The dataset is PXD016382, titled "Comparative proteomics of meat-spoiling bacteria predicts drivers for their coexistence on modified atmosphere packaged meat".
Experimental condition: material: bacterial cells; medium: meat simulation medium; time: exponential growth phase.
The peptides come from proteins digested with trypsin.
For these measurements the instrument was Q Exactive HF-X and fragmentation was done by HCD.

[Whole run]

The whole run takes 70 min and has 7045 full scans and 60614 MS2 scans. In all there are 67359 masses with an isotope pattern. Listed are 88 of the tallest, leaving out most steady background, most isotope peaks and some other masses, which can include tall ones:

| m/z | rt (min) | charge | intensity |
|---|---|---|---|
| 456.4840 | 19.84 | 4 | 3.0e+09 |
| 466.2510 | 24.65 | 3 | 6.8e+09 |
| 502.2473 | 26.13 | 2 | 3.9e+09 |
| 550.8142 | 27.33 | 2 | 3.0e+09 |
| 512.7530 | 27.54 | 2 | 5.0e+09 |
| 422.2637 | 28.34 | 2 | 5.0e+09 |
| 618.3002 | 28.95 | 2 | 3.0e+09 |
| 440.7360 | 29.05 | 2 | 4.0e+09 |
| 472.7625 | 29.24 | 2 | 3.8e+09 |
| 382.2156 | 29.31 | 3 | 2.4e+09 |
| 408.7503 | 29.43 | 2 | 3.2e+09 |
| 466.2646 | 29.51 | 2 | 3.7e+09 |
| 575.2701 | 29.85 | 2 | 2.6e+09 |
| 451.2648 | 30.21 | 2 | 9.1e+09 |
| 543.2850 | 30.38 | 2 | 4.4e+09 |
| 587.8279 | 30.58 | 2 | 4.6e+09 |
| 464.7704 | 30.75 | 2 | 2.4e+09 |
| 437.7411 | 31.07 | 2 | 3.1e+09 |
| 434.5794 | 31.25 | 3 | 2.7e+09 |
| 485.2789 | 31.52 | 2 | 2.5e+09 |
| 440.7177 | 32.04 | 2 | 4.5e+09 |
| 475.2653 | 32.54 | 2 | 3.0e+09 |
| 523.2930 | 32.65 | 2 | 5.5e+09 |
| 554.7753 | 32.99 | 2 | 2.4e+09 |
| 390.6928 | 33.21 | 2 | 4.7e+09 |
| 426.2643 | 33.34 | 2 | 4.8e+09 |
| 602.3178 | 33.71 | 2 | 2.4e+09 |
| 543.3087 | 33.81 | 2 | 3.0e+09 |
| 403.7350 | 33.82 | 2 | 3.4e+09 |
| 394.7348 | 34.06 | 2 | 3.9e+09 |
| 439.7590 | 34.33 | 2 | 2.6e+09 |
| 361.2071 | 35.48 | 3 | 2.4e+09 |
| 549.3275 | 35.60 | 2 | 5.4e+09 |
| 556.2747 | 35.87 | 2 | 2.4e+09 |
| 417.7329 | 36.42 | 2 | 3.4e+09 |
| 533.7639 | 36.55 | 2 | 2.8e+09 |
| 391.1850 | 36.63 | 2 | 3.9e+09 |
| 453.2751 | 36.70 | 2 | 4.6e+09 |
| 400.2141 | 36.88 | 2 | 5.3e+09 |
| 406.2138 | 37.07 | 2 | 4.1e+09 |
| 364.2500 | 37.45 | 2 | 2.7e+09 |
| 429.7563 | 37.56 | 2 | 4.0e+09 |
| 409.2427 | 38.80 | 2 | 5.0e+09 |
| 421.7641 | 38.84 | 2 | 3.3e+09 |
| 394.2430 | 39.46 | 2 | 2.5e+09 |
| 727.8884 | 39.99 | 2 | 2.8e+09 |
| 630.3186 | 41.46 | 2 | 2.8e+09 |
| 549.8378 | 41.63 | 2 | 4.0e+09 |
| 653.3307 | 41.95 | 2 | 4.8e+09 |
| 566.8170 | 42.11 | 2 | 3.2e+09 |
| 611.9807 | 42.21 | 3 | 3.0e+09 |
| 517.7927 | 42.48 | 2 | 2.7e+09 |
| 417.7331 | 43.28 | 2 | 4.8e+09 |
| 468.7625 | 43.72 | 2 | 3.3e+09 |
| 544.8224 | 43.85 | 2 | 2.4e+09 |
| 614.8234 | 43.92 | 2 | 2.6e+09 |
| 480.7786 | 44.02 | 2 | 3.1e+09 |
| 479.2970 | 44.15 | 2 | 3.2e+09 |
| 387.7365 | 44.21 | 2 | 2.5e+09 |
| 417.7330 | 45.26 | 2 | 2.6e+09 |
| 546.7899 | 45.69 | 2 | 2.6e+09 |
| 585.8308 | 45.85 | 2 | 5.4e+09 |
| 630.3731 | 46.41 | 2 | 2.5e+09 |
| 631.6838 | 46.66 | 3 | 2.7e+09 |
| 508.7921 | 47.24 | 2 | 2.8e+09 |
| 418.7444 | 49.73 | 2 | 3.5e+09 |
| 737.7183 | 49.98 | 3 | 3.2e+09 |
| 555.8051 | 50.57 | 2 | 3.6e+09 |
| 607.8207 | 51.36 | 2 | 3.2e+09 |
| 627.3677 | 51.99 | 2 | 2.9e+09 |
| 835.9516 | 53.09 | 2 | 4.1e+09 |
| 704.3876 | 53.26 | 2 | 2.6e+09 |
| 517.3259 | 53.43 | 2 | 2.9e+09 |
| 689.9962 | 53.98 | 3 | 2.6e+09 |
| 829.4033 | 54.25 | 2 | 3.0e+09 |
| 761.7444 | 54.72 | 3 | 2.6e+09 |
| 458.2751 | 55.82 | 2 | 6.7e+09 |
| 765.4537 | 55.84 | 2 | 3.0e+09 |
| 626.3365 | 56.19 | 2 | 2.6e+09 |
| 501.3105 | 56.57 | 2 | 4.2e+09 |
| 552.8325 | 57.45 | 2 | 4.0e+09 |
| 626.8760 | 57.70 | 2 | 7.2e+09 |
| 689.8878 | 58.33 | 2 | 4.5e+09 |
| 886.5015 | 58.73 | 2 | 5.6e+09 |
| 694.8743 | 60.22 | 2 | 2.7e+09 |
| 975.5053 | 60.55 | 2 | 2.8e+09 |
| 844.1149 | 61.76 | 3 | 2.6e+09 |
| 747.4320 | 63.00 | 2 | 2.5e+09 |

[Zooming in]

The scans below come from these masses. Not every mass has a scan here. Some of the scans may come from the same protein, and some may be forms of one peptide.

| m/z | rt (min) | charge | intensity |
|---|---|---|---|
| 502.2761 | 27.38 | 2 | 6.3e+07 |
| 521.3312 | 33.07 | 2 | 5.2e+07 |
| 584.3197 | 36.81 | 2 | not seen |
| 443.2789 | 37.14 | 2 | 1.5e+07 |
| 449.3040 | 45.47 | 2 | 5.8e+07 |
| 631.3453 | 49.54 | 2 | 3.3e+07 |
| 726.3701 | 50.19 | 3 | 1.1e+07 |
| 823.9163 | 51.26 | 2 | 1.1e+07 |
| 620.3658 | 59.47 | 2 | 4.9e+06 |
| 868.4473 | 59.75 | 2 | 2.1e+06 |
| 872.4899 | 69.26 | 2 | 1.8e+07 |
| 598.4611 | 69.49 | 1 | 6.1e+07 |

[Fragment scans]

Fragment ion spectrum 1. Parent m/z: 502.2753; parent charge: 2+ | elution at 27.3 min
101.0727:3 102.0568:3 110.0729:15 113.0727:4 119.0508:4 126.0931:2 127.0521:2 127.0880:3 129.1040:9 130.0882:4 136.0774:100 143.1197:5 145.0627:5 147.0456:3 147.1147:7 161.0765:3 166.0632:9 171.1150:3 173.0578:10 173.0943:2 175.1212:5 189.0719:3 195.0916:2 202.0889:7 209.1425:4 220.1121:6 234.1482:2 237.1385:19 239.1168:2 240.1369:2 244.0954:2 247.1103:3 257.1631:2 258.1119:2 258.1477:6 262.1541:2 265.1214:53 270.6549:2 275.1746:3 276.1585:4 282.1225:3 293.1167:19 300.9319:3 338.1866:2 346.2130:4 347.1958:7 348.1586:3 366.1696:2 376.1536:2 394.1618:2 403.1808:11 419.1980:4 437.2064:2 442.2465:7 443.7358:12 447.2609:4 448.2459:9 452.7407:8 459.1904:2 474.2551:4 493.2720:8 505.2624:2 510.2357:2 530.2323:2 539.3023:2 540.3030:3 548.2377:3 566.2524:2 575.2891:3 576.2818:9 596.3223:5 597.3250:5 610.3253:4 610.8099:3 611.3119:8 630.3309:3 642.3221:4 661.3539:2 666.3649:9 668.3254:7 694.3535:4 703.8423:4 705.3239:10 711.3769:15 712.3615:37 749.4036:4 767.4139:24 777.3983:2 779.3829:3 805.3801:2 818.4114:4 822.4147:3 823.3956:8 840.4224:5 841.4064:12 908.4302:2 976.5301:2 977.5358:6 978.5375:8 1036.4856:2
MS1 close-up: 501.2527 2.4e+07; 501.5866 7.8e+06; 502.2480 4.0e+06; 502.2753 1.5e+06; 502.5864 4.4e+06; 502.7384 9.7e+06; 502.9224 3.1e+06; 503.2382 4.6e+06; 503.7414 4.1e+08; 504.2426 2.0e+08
Explained peaks:
imm Y: 136.0774
y6: 767.4139
b2: 237.1385
imm H: 110.0729
y7-H2O 2+: 443.7358
y5: 666.3649
y7 2+: 452.7407
prec-H2O 2+: 493.2720
y1: 175.1212
a2: 209.1425
y6-H2O: 749.4036
imm Q: 101.0727
b3: 338.1866
Possible identities:
#1 VHTSYLQR (good, 95%)
Source protein: 2,3-bisphosphoglycerate-dependent phosphoglycerate mutase (gpmA, A0ABP2AZX5)
Looks chimeric with: YETYTAQK (2+), giving y1 147.1147, y2 275.1746, b2 293.1167, y3 346.2130, y4 447.2609, y5 610.3253, y6 711.3769, y7 840.4224

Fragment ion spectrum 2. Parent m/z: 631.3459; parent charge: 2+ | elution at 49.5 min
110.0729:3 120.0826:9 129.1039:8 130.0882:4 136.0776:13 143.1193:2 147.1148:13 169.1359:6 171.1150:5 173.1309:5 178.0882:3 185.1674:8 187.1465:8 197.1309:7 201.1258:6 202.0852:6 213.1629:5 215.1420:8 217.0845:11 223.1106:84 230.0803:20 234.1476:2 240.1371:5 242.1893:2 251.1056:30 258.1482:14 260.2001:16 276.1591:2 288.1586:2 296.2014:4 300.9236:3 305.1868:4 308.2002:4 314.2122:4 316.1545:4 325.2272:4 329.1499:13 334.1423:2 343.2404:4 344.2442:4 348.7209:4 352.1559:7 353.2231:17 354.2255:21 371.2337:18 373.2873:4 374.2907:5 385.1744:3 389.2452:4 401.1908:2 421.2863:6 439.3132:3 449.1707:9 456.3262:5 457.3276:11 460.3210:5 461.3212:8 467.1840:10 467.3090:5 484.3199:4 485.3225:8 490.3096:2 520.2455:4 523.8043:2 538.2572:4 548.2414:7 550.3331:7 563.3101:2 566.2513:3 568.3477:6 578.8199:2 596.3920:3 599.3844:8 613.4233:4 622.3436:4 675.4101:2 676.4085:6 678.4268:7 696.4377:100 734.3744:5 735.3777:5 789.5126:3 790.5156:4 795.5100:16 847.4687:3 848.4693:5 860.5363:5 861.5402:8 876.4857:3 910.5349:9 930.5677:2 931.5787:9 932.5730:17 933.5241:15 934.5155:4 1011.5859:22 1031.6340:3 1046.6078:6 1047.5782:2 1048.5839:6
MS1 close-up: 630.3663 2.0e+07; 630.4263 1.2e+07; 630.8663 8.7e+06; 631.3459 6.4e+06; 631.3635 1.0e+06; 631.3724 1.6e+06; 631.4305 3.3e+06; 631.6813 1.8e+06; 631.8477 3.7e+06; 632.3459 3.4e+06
Explained peaks:
y6: 696.4377
a2: 223.1106
b2: 251.1056
y9: 1011.5859
y3-H2O: 371.2337
y7: 795.5100
y2-H2O: 258.1482
y1: 147.1148
imm Y: 136.0776
internal TD: 217.0845
b4: 467.1840
y8: 910.5349
b4-H2O: 449.1707
y1-H2O: 129.1039
y5: 599.3844
y6-H2O: 678.4268
b3: 352.1559
internal VP: 197.1309
b5-H2O: 548.2414
internal PPLLE: 550.3331
internal PPLL: 421.2863
internal VP-CO: 169.1359
y6 2+: 348.7209
internal PPL: 308.2002
internal TDV: 316.1545
y3: 389.2452
y1-NH3: 130.0882
prec-H2O 2+: 622.3436
y4-H2O: 484.3199
a5: 538.2572
b5: 566.2513
b3-H2O: 334.1423
y10-H2O 2+: 578.8199
y2: 276.1591
Possible identities:
#1 SYTDVPPLLEK (firm, 99%)
Source protein: 2,3-bisphosphoglycerate-dependent phosphoglycerate mutase (gpmA, A0ABP2AZX5)

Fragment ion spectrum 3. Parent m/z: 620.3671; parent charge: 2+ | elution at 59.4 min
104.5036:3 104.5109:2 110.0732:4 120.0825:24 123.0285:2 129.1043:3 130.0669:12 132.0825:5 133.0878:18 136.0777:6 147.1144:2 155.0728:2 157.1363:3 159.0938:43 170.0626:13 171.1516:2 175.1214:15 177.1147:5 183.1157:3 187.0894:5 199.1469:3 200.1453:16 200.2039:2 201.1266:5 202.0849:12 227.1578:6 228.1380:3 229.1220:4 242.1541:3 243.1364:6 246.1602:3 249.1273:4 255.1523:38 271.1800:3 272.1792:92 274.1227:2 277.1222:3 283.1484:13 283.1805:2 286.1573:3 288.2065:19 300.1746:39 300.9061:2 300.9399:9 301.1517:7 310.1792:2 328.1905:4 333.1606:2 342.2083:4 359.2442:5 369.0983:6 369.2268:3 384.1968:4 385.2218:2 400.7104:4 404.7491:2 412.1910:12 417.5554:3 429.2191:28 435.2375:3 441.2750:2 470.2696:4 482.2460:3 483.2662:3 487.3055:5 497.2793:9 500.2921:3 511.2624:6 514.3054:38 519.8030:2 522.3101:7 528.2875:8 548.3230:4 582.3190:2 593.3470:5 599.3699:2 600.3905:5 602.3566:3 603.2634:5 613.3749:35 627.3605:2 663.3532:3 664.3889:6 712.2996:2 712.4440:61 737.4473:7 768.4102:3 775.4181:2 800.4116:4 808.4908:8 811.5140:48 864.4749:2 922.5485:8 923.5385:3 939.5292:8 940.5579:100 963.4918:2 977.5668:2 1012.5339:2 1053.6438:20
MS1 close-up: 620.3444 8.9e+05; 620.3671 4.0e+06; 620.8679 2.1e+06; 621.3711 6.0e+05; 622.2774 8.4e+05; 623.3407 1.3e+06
Explained peaks:
y8: 940.5579
a2: 272.1792
y6: 712.4440
y7: 811.5140
imm W: 159.0938
b2: 300.1746
y4: 514.3054
y5: 613.3749
b3: 429.2191
y9: 1053.6438
y2: 288.2065
y1: 175.1214
y4-NH3: 497.2793
b4: 528.2875
y8-H2O: 922.5485
internal LE: 243.1364
internal EV-CO: 201.1266
internal EVV: 328.1905
internal EV: 229.1220
internal LEV: 342.2083
a4: 500.2921
y2-NH3: 271.1800
y8-NH3: 923.5385
internal VV: 199.1469
internal LEVV: 441.2750
internal EVV-H2O: 310.1792
b5: 627.3605
internal VV-CO: 171.1516
Possible identities:
#1 WLEVVVPELR (firm, 99%)
Source protein: 2,3-bisphosphoglycerate-dependent phosphoglycerate mutase (gpmA, A0ABP2AZX5)

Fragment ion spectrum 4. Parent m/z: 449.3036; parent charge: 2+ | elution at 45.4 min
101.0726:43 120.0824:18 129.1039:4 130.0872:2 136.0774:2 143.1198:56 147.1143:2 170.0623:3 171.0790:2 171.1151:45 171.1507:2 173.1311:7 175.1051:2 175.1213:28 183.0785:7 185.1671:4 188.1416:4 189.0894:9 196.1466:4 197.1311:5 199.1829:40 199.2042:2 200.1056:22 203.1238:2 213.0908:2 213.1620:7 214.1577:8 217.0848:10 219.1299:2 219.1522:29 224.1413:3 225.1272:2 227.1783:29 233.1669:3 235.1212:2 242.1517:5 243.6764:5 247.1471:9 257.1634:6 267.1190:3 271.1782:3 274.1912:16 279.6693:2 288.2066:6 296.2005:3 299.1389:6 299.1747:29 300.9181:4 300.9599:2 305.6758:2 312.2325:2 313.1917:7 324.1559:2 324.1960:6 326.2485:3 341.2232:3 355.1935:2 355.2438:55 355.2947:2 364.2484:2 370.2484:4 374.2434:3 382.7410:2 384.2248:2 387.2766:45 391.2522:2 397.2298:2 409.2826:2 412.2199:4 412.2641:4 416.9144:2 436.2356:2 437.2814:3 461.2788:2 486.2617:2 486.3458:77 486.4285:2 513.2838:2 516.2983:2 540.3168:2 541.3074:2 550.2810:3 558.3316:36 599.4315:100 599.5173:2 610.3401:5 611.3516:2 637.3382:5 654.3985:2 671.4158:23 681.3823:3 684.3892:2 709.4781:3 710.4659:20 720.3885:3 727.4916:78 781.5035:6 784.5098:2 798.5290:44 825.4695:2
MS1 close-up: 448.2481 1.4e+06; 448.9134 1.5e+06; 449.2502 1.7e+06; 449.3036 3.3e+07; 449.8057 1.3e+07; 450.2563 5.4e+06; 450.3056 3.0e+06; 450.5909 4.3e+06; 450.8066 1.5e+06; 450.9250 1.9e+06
Explained peaks:
y5: 599.4315
y6: 727.4916
y4: 486.3458
a2: 143.1198
y3: 387.2766
b2: 171.1151
y7: 798.5290
imm Q: 101.0726
b3: 299.1747
y1: 175.1213
internal AQ: 200.1056
y6-NH3: 710.4659
y2: 274.1912
internal QL-CO: 214.1577
internal AQL: 313.1917
internal LV: 213.1620
y7-NH3: 781.5035
y2-NH3: 257.1634
internal QL: 242.1517
y4 2+: 243.6764
internal LV-CO: 185.1671
y3-NH3: 370.2484
b4: 412.2641
a3: 271.1782
internal QLV: 341.2232
internal LVL: 326.2485
y6 2+: 364.2484
internal VLV: 312.2325
y7-NH3 2+: 391.2522
Possible identities:
#1 VAQLVLVR (firm, 99%)
Source protein: 2,3-bisphosphoglycerate-dependent phosphoglycerate mutase (gpmA, A0ABP2AZX5)
Looks chimeric with: IIIPSNLK (2+), giving y1 147.1143, b2 227.1783, y3 374.2434, y4 461.2788, y5 558.3316, y6 671.4158

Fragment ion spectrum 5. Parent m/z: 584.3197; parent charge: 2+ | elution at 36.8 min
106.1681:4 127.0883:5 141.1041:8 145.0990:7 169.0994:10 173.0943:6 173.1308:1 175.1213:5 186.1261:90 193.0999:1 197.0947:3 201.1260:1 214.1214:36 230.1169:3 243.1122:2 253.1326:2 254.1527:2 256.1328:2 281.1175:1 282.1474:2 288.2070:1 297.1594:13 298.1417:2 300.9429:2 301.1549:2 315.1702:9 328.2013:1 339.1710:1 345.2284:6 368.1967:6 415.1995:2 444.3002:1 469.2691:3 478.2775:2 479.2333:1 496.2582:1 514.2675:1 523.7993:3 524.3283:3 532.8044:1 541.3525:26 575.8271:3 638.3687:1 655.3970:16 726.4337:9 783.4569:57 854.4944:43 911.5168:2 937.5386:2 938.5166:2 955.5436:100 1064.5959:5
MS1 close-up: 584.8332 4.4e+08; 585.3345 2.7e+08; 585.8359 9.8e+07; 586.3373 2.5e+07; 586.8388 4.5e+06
Explained peaks:
y6: 783.4569
y3: 345.2284
y1: 175.1213
b3: 298.1417
y3-NH3: 328.2013
y2: 288.2070
b3-NH3: 281.1175
Possible identities:
#1 (-17.03)-QSVSKFYGLR (tentative, 40%)
#2 anything else (tentative, 60%)
Source protein: DNA-3-methyladenine glycosylase II (RAK27_03585, A0AAW9K3D0, Carnobacterium maltaromaticum), if the peptide is right
Looks chimeric with: NVTAGANPVGIR (2+), giving b2 214.1214, b3 315.1702, y4 444.3002, b6 514.2675, y5 541.3525, y6 655.3970, y7 726.4337, y9 854.4944, y10 955.5436

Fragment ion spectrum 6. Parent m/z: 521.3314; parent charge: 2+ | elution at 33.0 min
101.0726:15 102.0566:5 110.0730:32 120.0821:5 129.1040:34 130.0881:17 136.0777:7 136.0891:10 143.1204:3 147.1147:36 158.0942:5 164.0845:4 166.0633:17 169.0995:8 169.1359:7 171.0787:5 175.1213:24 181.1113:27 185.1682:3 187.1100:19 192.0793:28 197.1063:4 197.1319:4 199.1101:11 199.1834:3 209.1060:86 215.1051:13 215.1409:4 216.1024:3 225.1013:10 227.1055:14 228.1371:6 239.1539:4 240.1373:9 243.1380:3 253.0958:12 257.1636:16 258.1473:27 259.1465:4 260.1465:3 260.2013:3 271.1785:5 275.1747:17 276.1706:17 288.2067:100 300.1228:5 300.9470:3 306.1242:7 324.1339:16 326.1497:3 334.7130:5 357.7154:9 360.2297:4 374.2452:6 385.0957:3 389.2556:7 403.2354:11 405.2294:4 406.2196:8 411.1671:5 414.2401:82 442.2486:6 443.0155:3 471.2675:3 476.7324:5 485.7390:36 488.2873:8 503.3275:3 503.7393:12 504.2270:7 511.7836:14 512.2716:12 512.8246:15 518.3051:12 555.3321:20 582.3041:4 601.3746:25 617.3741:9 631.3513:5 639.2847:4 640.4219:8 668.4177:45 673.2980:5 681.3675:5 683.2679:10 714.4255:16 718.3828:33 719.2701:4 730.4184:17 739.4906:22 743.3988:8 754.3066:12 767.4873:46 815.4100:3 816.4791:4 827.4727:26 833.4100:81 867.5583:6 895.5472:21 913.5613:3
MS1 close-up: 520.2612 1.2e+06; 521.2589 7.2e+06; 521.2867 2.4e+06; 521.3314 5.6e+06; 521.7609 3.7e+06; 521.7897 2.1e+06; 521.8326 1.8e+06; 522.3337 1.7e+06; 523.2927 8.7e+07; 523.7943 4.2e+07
Explained peaks:
b7: 767.4873
b6: 668.4177
y1: 147.1147
y1-H2O: 129.1040
y2-NH3: 258.1473
a7: 739.4906
b8: 895.5472
b5: 555.3321
y1-NH3: 130.0881
y2: 275.1747
y2-H2O: 257.1636
imm Q: 101.0726
a6: 640.4219
b4: 442.2486
a8: 867.5583
y3: 374.2452
b6 2+: 334.7130
imm E: 102.0566
b2-NH3: 239.1539
Possible identities:
#1 RVGEILVQK (firm, 99%)
Source protein: 2,3-bisphosphoglycerate-dependent phosphoglycerate mutase (gpmA, A0ABP2AZX5)

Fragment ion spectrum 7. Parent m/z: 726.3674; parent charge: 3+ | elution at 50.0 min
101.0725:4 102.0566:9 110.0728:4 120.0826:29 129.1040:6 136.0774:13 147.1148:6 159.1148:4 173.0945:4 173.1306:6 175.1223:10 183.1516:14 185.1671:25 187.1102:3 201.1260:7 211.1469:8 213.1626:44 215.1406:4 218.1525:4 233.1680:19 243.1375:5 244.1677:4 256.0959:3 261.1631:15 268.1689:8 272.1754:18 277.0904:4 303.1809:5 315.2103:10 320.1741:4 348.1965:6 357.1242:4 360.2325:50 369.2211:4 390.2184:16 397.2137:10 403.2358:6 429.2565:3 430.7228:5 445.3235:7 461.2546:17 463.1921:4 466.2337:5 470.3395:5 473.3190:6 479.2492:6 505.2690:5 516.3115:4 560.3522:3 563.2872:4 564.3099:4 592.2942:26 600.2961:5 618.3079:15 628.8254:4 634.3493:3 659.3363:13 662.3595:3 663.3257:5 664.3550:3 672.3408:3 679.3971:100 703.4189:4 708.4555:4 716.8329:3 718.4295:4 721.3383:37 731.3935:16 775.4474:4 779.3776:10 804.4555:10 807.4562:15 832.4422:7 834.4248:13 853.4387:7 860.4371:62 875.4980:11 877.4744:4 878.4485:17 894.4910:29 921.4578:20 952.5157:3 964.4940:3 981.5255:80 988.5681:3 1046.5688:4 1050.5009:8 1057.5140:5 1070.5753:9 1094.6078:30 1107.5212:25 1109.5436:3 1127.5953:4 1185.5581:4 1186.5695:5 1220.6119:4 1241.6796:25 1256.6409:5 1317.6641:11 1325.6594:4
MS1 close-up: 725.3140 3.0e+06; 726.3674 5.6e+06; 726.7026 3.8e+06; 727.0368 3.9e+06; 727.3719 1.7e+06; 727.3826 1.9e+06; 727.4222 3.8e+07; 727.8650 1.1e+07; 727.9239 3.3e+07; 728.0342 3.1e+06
Explained peaks:
b7: 860.4371
y6: 721.3383
y5: 592.2942
y10: 1107.5212
y8: 921.4578
y4: 461.2546
b6: 731.3935
y3: 390.2184
b5: 618.3079
y12 2+: 659.3363
imm Y: 136.0774
y7: 834.4248
y12: 1317.6641
y1: 175.1223
internal EPLG: 397.2137
imm E: 102.0566
b9: 1070.5753
internal PLG: 268.1689
y9: 1050.5009
a7: 832.4422
b8 2+: 479.2492
b7 2+: 430.7228
b5-H2O: 600.2961
y2: 303.1809
b11: 1256.6409
b10: 1127.5953
y11: 1220.6119
b2: 320.1741
imm Q: 101.0725
b11 2+: 628.8254
b12-H2O: 1325.6594
b12 2+: 672.3408
Possible identities:
#1 RYPNSIEPLGESLEMASQR (firm, 99%)
Source protein: 2,3-bisphosphoglycerate-dependent phosphoglycerate mutase (gpmA, A0ABP2AZX5)

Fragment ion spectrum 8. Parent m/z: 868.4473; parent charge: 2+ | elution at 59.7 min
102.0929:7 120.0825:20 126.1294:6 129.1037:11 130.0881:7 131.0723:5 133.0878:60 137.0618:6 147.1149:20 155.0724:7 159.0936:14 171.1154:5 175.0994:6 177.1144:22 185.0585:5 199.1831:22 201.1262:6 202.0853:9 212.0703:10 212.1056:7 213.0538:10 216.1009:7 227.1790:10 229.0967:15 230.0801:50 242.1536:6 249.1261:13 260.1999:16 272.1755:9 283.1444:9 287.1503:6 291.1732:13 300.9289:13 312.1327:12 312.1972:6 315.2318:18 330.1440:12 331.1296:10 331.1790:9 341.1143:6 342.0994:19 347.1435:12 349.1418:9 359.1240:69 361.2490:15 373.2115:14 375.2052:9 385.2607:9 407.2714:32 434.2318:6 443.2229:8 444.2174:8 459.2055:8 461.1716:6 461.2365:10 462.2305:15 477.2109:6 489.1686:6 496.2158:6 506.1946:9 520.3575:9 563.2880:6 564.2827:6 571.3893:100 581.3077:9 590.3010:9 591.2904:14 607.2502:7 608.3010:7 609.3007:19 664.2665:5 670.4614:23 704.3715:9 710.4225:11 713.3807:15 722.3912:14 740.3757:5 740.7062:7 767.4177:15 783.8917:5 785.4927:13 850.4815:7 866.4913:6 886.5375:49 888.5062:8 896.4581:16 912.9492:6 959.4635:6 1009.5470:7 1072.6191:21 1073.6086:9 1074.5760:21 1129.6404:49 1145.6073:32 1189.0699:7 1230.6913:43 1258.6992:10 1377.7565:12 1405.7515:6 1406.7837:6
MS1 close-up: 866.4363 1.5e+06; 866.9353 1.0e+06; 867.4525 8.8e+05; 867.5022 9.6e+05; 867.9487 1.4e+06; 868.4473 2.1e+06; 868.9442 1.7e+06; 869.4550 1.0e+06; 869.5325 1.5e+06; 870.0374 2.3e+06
Explained peaks:
y5: 571.3893
b3: 359.1240
b2: 230.0801
y10: 1129.6404
y8: 886.5375
y11: 1230.6913
y6: 670.4614
y9: 1072.6191
y1: 147.1149
imm F: 120.0825
b3-NH3: 342.0994
y2: 260.1999
y3: 361.2490
imm W: 159.0936
internal FT: 249.1261
y7: 785.4927
y12: 1377.7565
y1-H2O: 129.1037
b2-NH3: 213.0538
a3: 331.1296
b2-H2O: 212.0703
a2: 202.0853
b4: 506.1946
y1-NH3: 130.0881
b5: 607.2502
internal PLT: 312.1972
b3-H2O: 341.1143
b4-NH3: 489.1686
b6: 664.2665
Possible identities:
#1 DNEFTGWTDVPLTLK (good, 90%)
Source protein: 2,3-bisphosphoglycerate-dependent phosphoglycerate mutase (gpmA, A0ABP2AZX5)
Looks chimeric with: NNTFIAGELQFDLPR (2+), giving b2 229.0967, y2 272.1755, b3 330.1440, y3 385.2607, b5 590.3010, y7 888.5062, y9 1074.5760, y10 1145.6073, y11 1258.6992

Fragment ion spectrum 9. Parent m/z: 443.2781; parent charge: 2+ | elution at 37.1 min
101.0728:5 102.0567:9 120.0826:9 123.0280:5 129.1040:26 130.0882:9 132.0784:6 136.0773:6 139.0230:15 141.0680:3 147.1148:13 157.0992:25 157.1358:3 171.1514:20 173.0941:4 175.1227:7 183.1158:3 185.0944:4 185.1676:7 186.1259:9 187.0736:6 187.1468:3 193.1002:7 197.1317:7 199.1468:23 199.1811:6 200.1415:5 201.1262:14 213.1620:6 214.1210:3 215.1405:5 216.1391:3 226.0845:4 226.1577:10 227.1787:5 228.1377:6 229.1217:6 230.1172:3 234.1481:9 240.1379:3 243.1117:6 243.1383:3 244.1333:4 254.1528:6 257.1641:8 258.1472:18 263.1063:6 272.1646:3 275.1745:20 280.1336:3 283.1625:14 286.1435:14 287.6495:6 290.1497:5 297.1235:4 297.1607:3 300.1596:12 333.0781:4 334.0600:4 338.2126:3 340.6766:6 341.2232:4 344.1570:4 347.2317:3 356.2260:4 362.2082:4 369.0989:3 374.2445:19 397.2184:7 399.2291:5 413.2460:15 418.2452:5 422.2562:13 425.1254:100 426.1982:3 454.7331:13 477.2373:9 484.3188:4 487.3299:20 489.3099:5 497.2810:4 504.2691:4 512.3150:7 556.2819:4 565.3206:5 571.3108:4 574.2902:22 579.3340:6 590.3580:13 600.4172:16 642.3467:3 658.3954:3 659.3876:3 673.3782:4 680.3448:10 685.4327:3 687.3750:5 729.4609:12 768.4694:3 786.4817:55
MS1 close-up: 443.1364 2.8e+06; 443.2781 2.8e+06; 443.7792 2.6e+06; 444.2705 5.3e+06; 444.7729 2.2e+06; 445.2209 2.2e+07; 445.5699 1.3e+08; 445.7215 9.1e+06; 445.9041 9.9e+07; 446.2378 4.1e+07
Against scan 6, the neutral mass is about 156.11 Da lighter. The peaks in common include that scan's y1, y2 and y3. Shifted by that mass: that scan's b4 to 286.1435 (b3 here), b5 to 399.2291 (b4 here), b6 to 512.3150 (b5 here).
Explained peaks:
y7: 786.4817
a2: 129.1040
b2: 157.0992
y4: 487.3299
y2: 275.1745
y3: 374.2445
a3: 258.1472
y5: 600.4172
internal GEIL: 413.2460
b3: 286.1435
y1: 147.1148
y6: 729.4609
internal GEI: 300.1596
y1-NH3: 130.0882
imm E: 102.0567
y2-H2O: 257.1641
b5: 512.3150
b4: 399.2291
imm Q: 101.0728
y6-H2O 2+: 356.2260
internal LVQ: 341.2232
a5: 484.3188
y7-H2O: 768.4694
Possible identities:
#1 VGEILVQK (firm, 99%)
Source protein: 2,3-bisphosphoglycerate-dependent phosphoglycerate mutase (gpmA, A0ABP2AZX5)

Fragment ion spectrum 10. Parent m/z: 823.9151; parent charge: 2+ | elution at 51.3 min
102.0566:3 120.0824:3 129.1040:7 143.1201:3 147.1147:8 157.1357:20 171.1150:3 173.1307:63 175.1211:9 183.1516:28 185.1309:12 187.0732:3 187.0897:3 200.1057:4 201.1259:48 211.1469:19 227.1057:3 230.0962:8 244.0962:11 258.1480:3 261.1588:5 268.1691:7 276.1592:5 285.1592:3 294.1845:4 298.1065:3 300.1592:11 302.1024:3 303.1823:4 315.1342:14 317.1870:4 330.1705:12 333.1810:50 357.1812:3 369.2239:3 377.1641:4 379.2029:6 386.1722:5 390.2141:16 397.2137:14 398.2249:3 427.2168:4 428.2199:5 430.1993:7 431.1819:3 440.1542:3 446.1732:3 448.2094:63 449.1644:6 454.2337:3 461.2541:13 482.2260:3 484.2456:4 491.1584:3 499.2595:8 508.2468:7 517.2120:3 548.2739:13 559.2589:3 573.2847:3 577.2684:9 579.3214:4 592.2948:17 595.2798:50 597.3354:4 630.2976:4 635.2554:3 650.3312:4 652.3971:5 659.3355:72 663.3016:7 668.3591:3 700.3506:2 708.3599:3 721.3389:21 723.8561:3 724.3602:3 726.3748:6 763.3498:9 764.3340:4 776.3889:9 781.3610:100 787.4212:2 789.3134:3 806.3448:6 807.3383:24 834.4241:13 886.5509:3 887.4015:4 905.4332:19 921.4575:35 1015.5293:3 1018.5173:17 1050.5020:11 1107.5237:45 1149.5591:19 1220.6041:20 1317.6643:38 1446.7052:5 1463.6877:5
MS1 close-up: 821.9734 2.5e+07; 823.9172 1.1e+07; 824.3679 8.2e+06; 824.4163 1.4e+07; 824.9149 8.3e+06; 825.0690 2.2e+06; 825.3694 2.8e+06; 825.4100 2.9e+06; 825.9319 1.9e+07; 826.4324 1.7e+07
Relative to scan 7, this peptide measures about 530.26 Da lighter. Shared peaks include that scan's y6, y7, y8, y9, y10, y11, y12 and y12 2+. Shifted by that mass: that scan's b6 to 201.1259 (b2 here), b7 to 330.1705 (b3 here), b10 to 597.3354 (b6 here), b11 to 726.3748 (b7 here).
Explained peaks:
y12 2+: 659.3355
a2: 173.1307
b2: 201.1259
y10: 1107.5237
y12: 1317.6643
y8: 921.4575
y6: 721.3389
y11: 1220.6041
y5: 592.2948
y3: 390.2141
internal EPLG: 397.2137
y7: 834.4241
y4: 461.2541
b3: 330.1705
y9: 1050.5020
internal LGE: 300.1592
y1: 175.1211
internal PLG: 268.1691
b7: 726.3748
y13: 1446.7052
y12-H2O 2+: 650.3312
b6-H2O: 579.3214
y2: 303.1823
internal PLGES: 484.2456
b6: 597.3354
y13 2+ isotope: 724.3602
y13 2+: 723.8561
imm E: 102.0566
b7-H2O: 708.3599
Possible identities:
#1 SIEPLGESLEMASQR (firm, 99%)
Source protein: 2,3-bisphosphoglycerate-dependent phosphoglycerate mutase (gpmA, A0ABP2AZX5)

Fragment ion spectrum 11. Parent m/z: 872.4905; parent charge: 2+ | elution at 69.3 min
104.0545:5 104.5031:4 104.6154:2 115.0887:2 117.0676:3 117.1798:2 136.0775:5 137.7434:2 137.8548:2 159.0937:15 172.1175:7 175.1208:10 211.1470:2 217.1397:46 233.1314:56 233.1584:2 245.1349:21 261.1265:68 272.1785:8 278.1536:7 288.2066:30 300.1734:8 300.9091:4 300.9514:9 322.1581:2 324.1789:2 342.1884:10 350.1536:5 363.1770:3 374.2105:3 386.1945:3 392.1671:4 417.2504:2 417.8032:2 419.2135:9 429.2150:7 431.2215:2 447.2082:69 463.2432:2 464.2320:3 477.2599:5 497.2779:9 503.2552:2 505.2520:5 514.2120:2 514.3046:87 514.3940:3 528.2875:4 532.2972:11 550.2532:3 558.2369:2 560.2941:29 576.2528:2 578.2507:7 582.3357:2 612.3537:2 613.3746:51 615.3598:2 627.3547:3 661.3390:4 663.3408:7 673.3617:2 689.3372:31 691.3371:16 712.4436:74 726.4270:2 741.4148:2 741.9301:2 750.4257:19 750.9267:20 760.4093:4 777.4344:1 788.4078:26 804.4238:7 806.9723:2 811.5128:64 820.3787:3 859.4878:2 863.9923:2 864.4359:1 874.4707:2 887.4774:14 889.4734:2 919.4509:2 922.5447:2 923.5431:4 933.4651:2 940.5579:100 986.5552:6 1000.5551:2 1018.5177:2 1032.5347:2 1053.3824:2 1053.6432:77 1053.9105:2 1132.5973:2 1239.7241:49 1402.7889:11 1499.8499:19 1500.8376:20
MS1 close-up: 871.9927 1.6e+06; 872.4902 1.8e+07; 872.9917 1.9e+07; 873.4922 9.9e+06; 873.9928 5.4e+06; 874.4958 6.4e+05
Compared with scan 3, the neutral mass is about 504.25 Da heavier. The peaks in common include scan 3's y1, y2, y4, y5, y6, y7, y8 and y9. Shifted by that mass: that scan's b2 to 804.4238 (b6 here), b3 to 933.4651 (b7 here), b4 to 1032.5347 (b8 here).
Explained peaks:
y8: 940.5579
y4: 514.3046
y9: 1053.6432
y6: 712.4436
internal PYW: 447.2082
internal PY: 261.1265
y7: 811.5128
internal PY-CO: 233.1314
y5: 613.3746
y10: 1239.7241
a2: 217.1397
internal PYWLE: 689.3372
y2: 288.2066
internal LPYW: 560.2941
internal PYWLEV: 788.4078
b2: 245.1349
y12 2+ isotope: 750.9267
y12 2+: 750.4257
y12: 1499.8499
b5: 691.3371
imm W: 159.0937
y11: 1402.7889
b3: 342.1884
y1: 175.1208
y4-NH3: 497.2779
internal WL-CO: 272.1785
internal WL: 300.1734
a5: 663.3408
internal WLE: 429.2150
b6: 804.4238
imm M: 104.0545
b4: 505.2520
a4: 477.2599
imm Y: 136.0775
internal YW: 350.1536
internal WLEV: 528.2875
internal LPY: 374.2105
y13 2+: 806.9723
b7: 933.4651
b8: 1032.5347
y12-H2O 2+: 741.4148
y8-H2O: 922.5447
internal YW-CO: 322.1581
y3: 417.2504
b3-H2O: 324.1789
internal LP: 211.1470
internal YWL: 463.2432
Possible identities:
#1 MLPYWLEVVVPELR (firm, 99%)
Source protein: 2,3-bisphosphoglycerate-dependent phosphoglycerate mutase (gpmA, A0ABP2AZX5)

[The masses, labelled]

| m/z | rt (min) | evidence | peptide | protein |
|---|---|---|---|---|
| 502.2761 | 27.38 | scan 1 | VHTSYLQR | gpmA |
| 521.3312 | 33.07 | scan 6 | RVGEILVQK | gpmA |
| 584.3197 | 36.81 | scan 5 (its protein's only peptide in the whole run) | (-17.03)-QSVSKFYGLR (only a guess) | DNA-3-methyladenine glycosylase II (A0AAW9K3D0), if the peptide is right (rests on one peptide) |
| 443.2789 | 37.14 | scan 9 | VGEILVQK | gpmA |
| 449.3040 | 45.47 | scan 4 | VAQLVLVR | gpmA |
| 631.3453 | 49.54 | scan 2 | SYTDVPPLLEK | gpmA |
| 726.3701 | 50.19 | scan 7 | RYPNSIEPLGESLEMASQR | gpmA |
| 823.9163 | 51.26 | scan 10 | SIEPLGESLEMASQR | gpmA |
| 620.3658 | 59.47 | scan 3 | WLEVVVPELR | gpmA |
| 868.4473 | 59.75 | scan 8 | DNEFTGWTDVPLTLK | gpmA |
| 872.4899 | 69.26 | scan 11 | MLPYWLEVVVPELR | gpmA |
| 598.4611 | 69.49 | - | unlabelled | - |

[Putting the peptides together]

- Scans 1, 2, 3, 4, 6, 7, 8, 9, 10 and 11: 10 peptides of 2,3-bisphosphoglycerate-dependent phosphoglycerate mutase (gpmA, A0ABP2AZX5). These scans cover residues 2-9, 18-32, 39-47, 54-61, 117-127 and 133-165 of its 224 residues.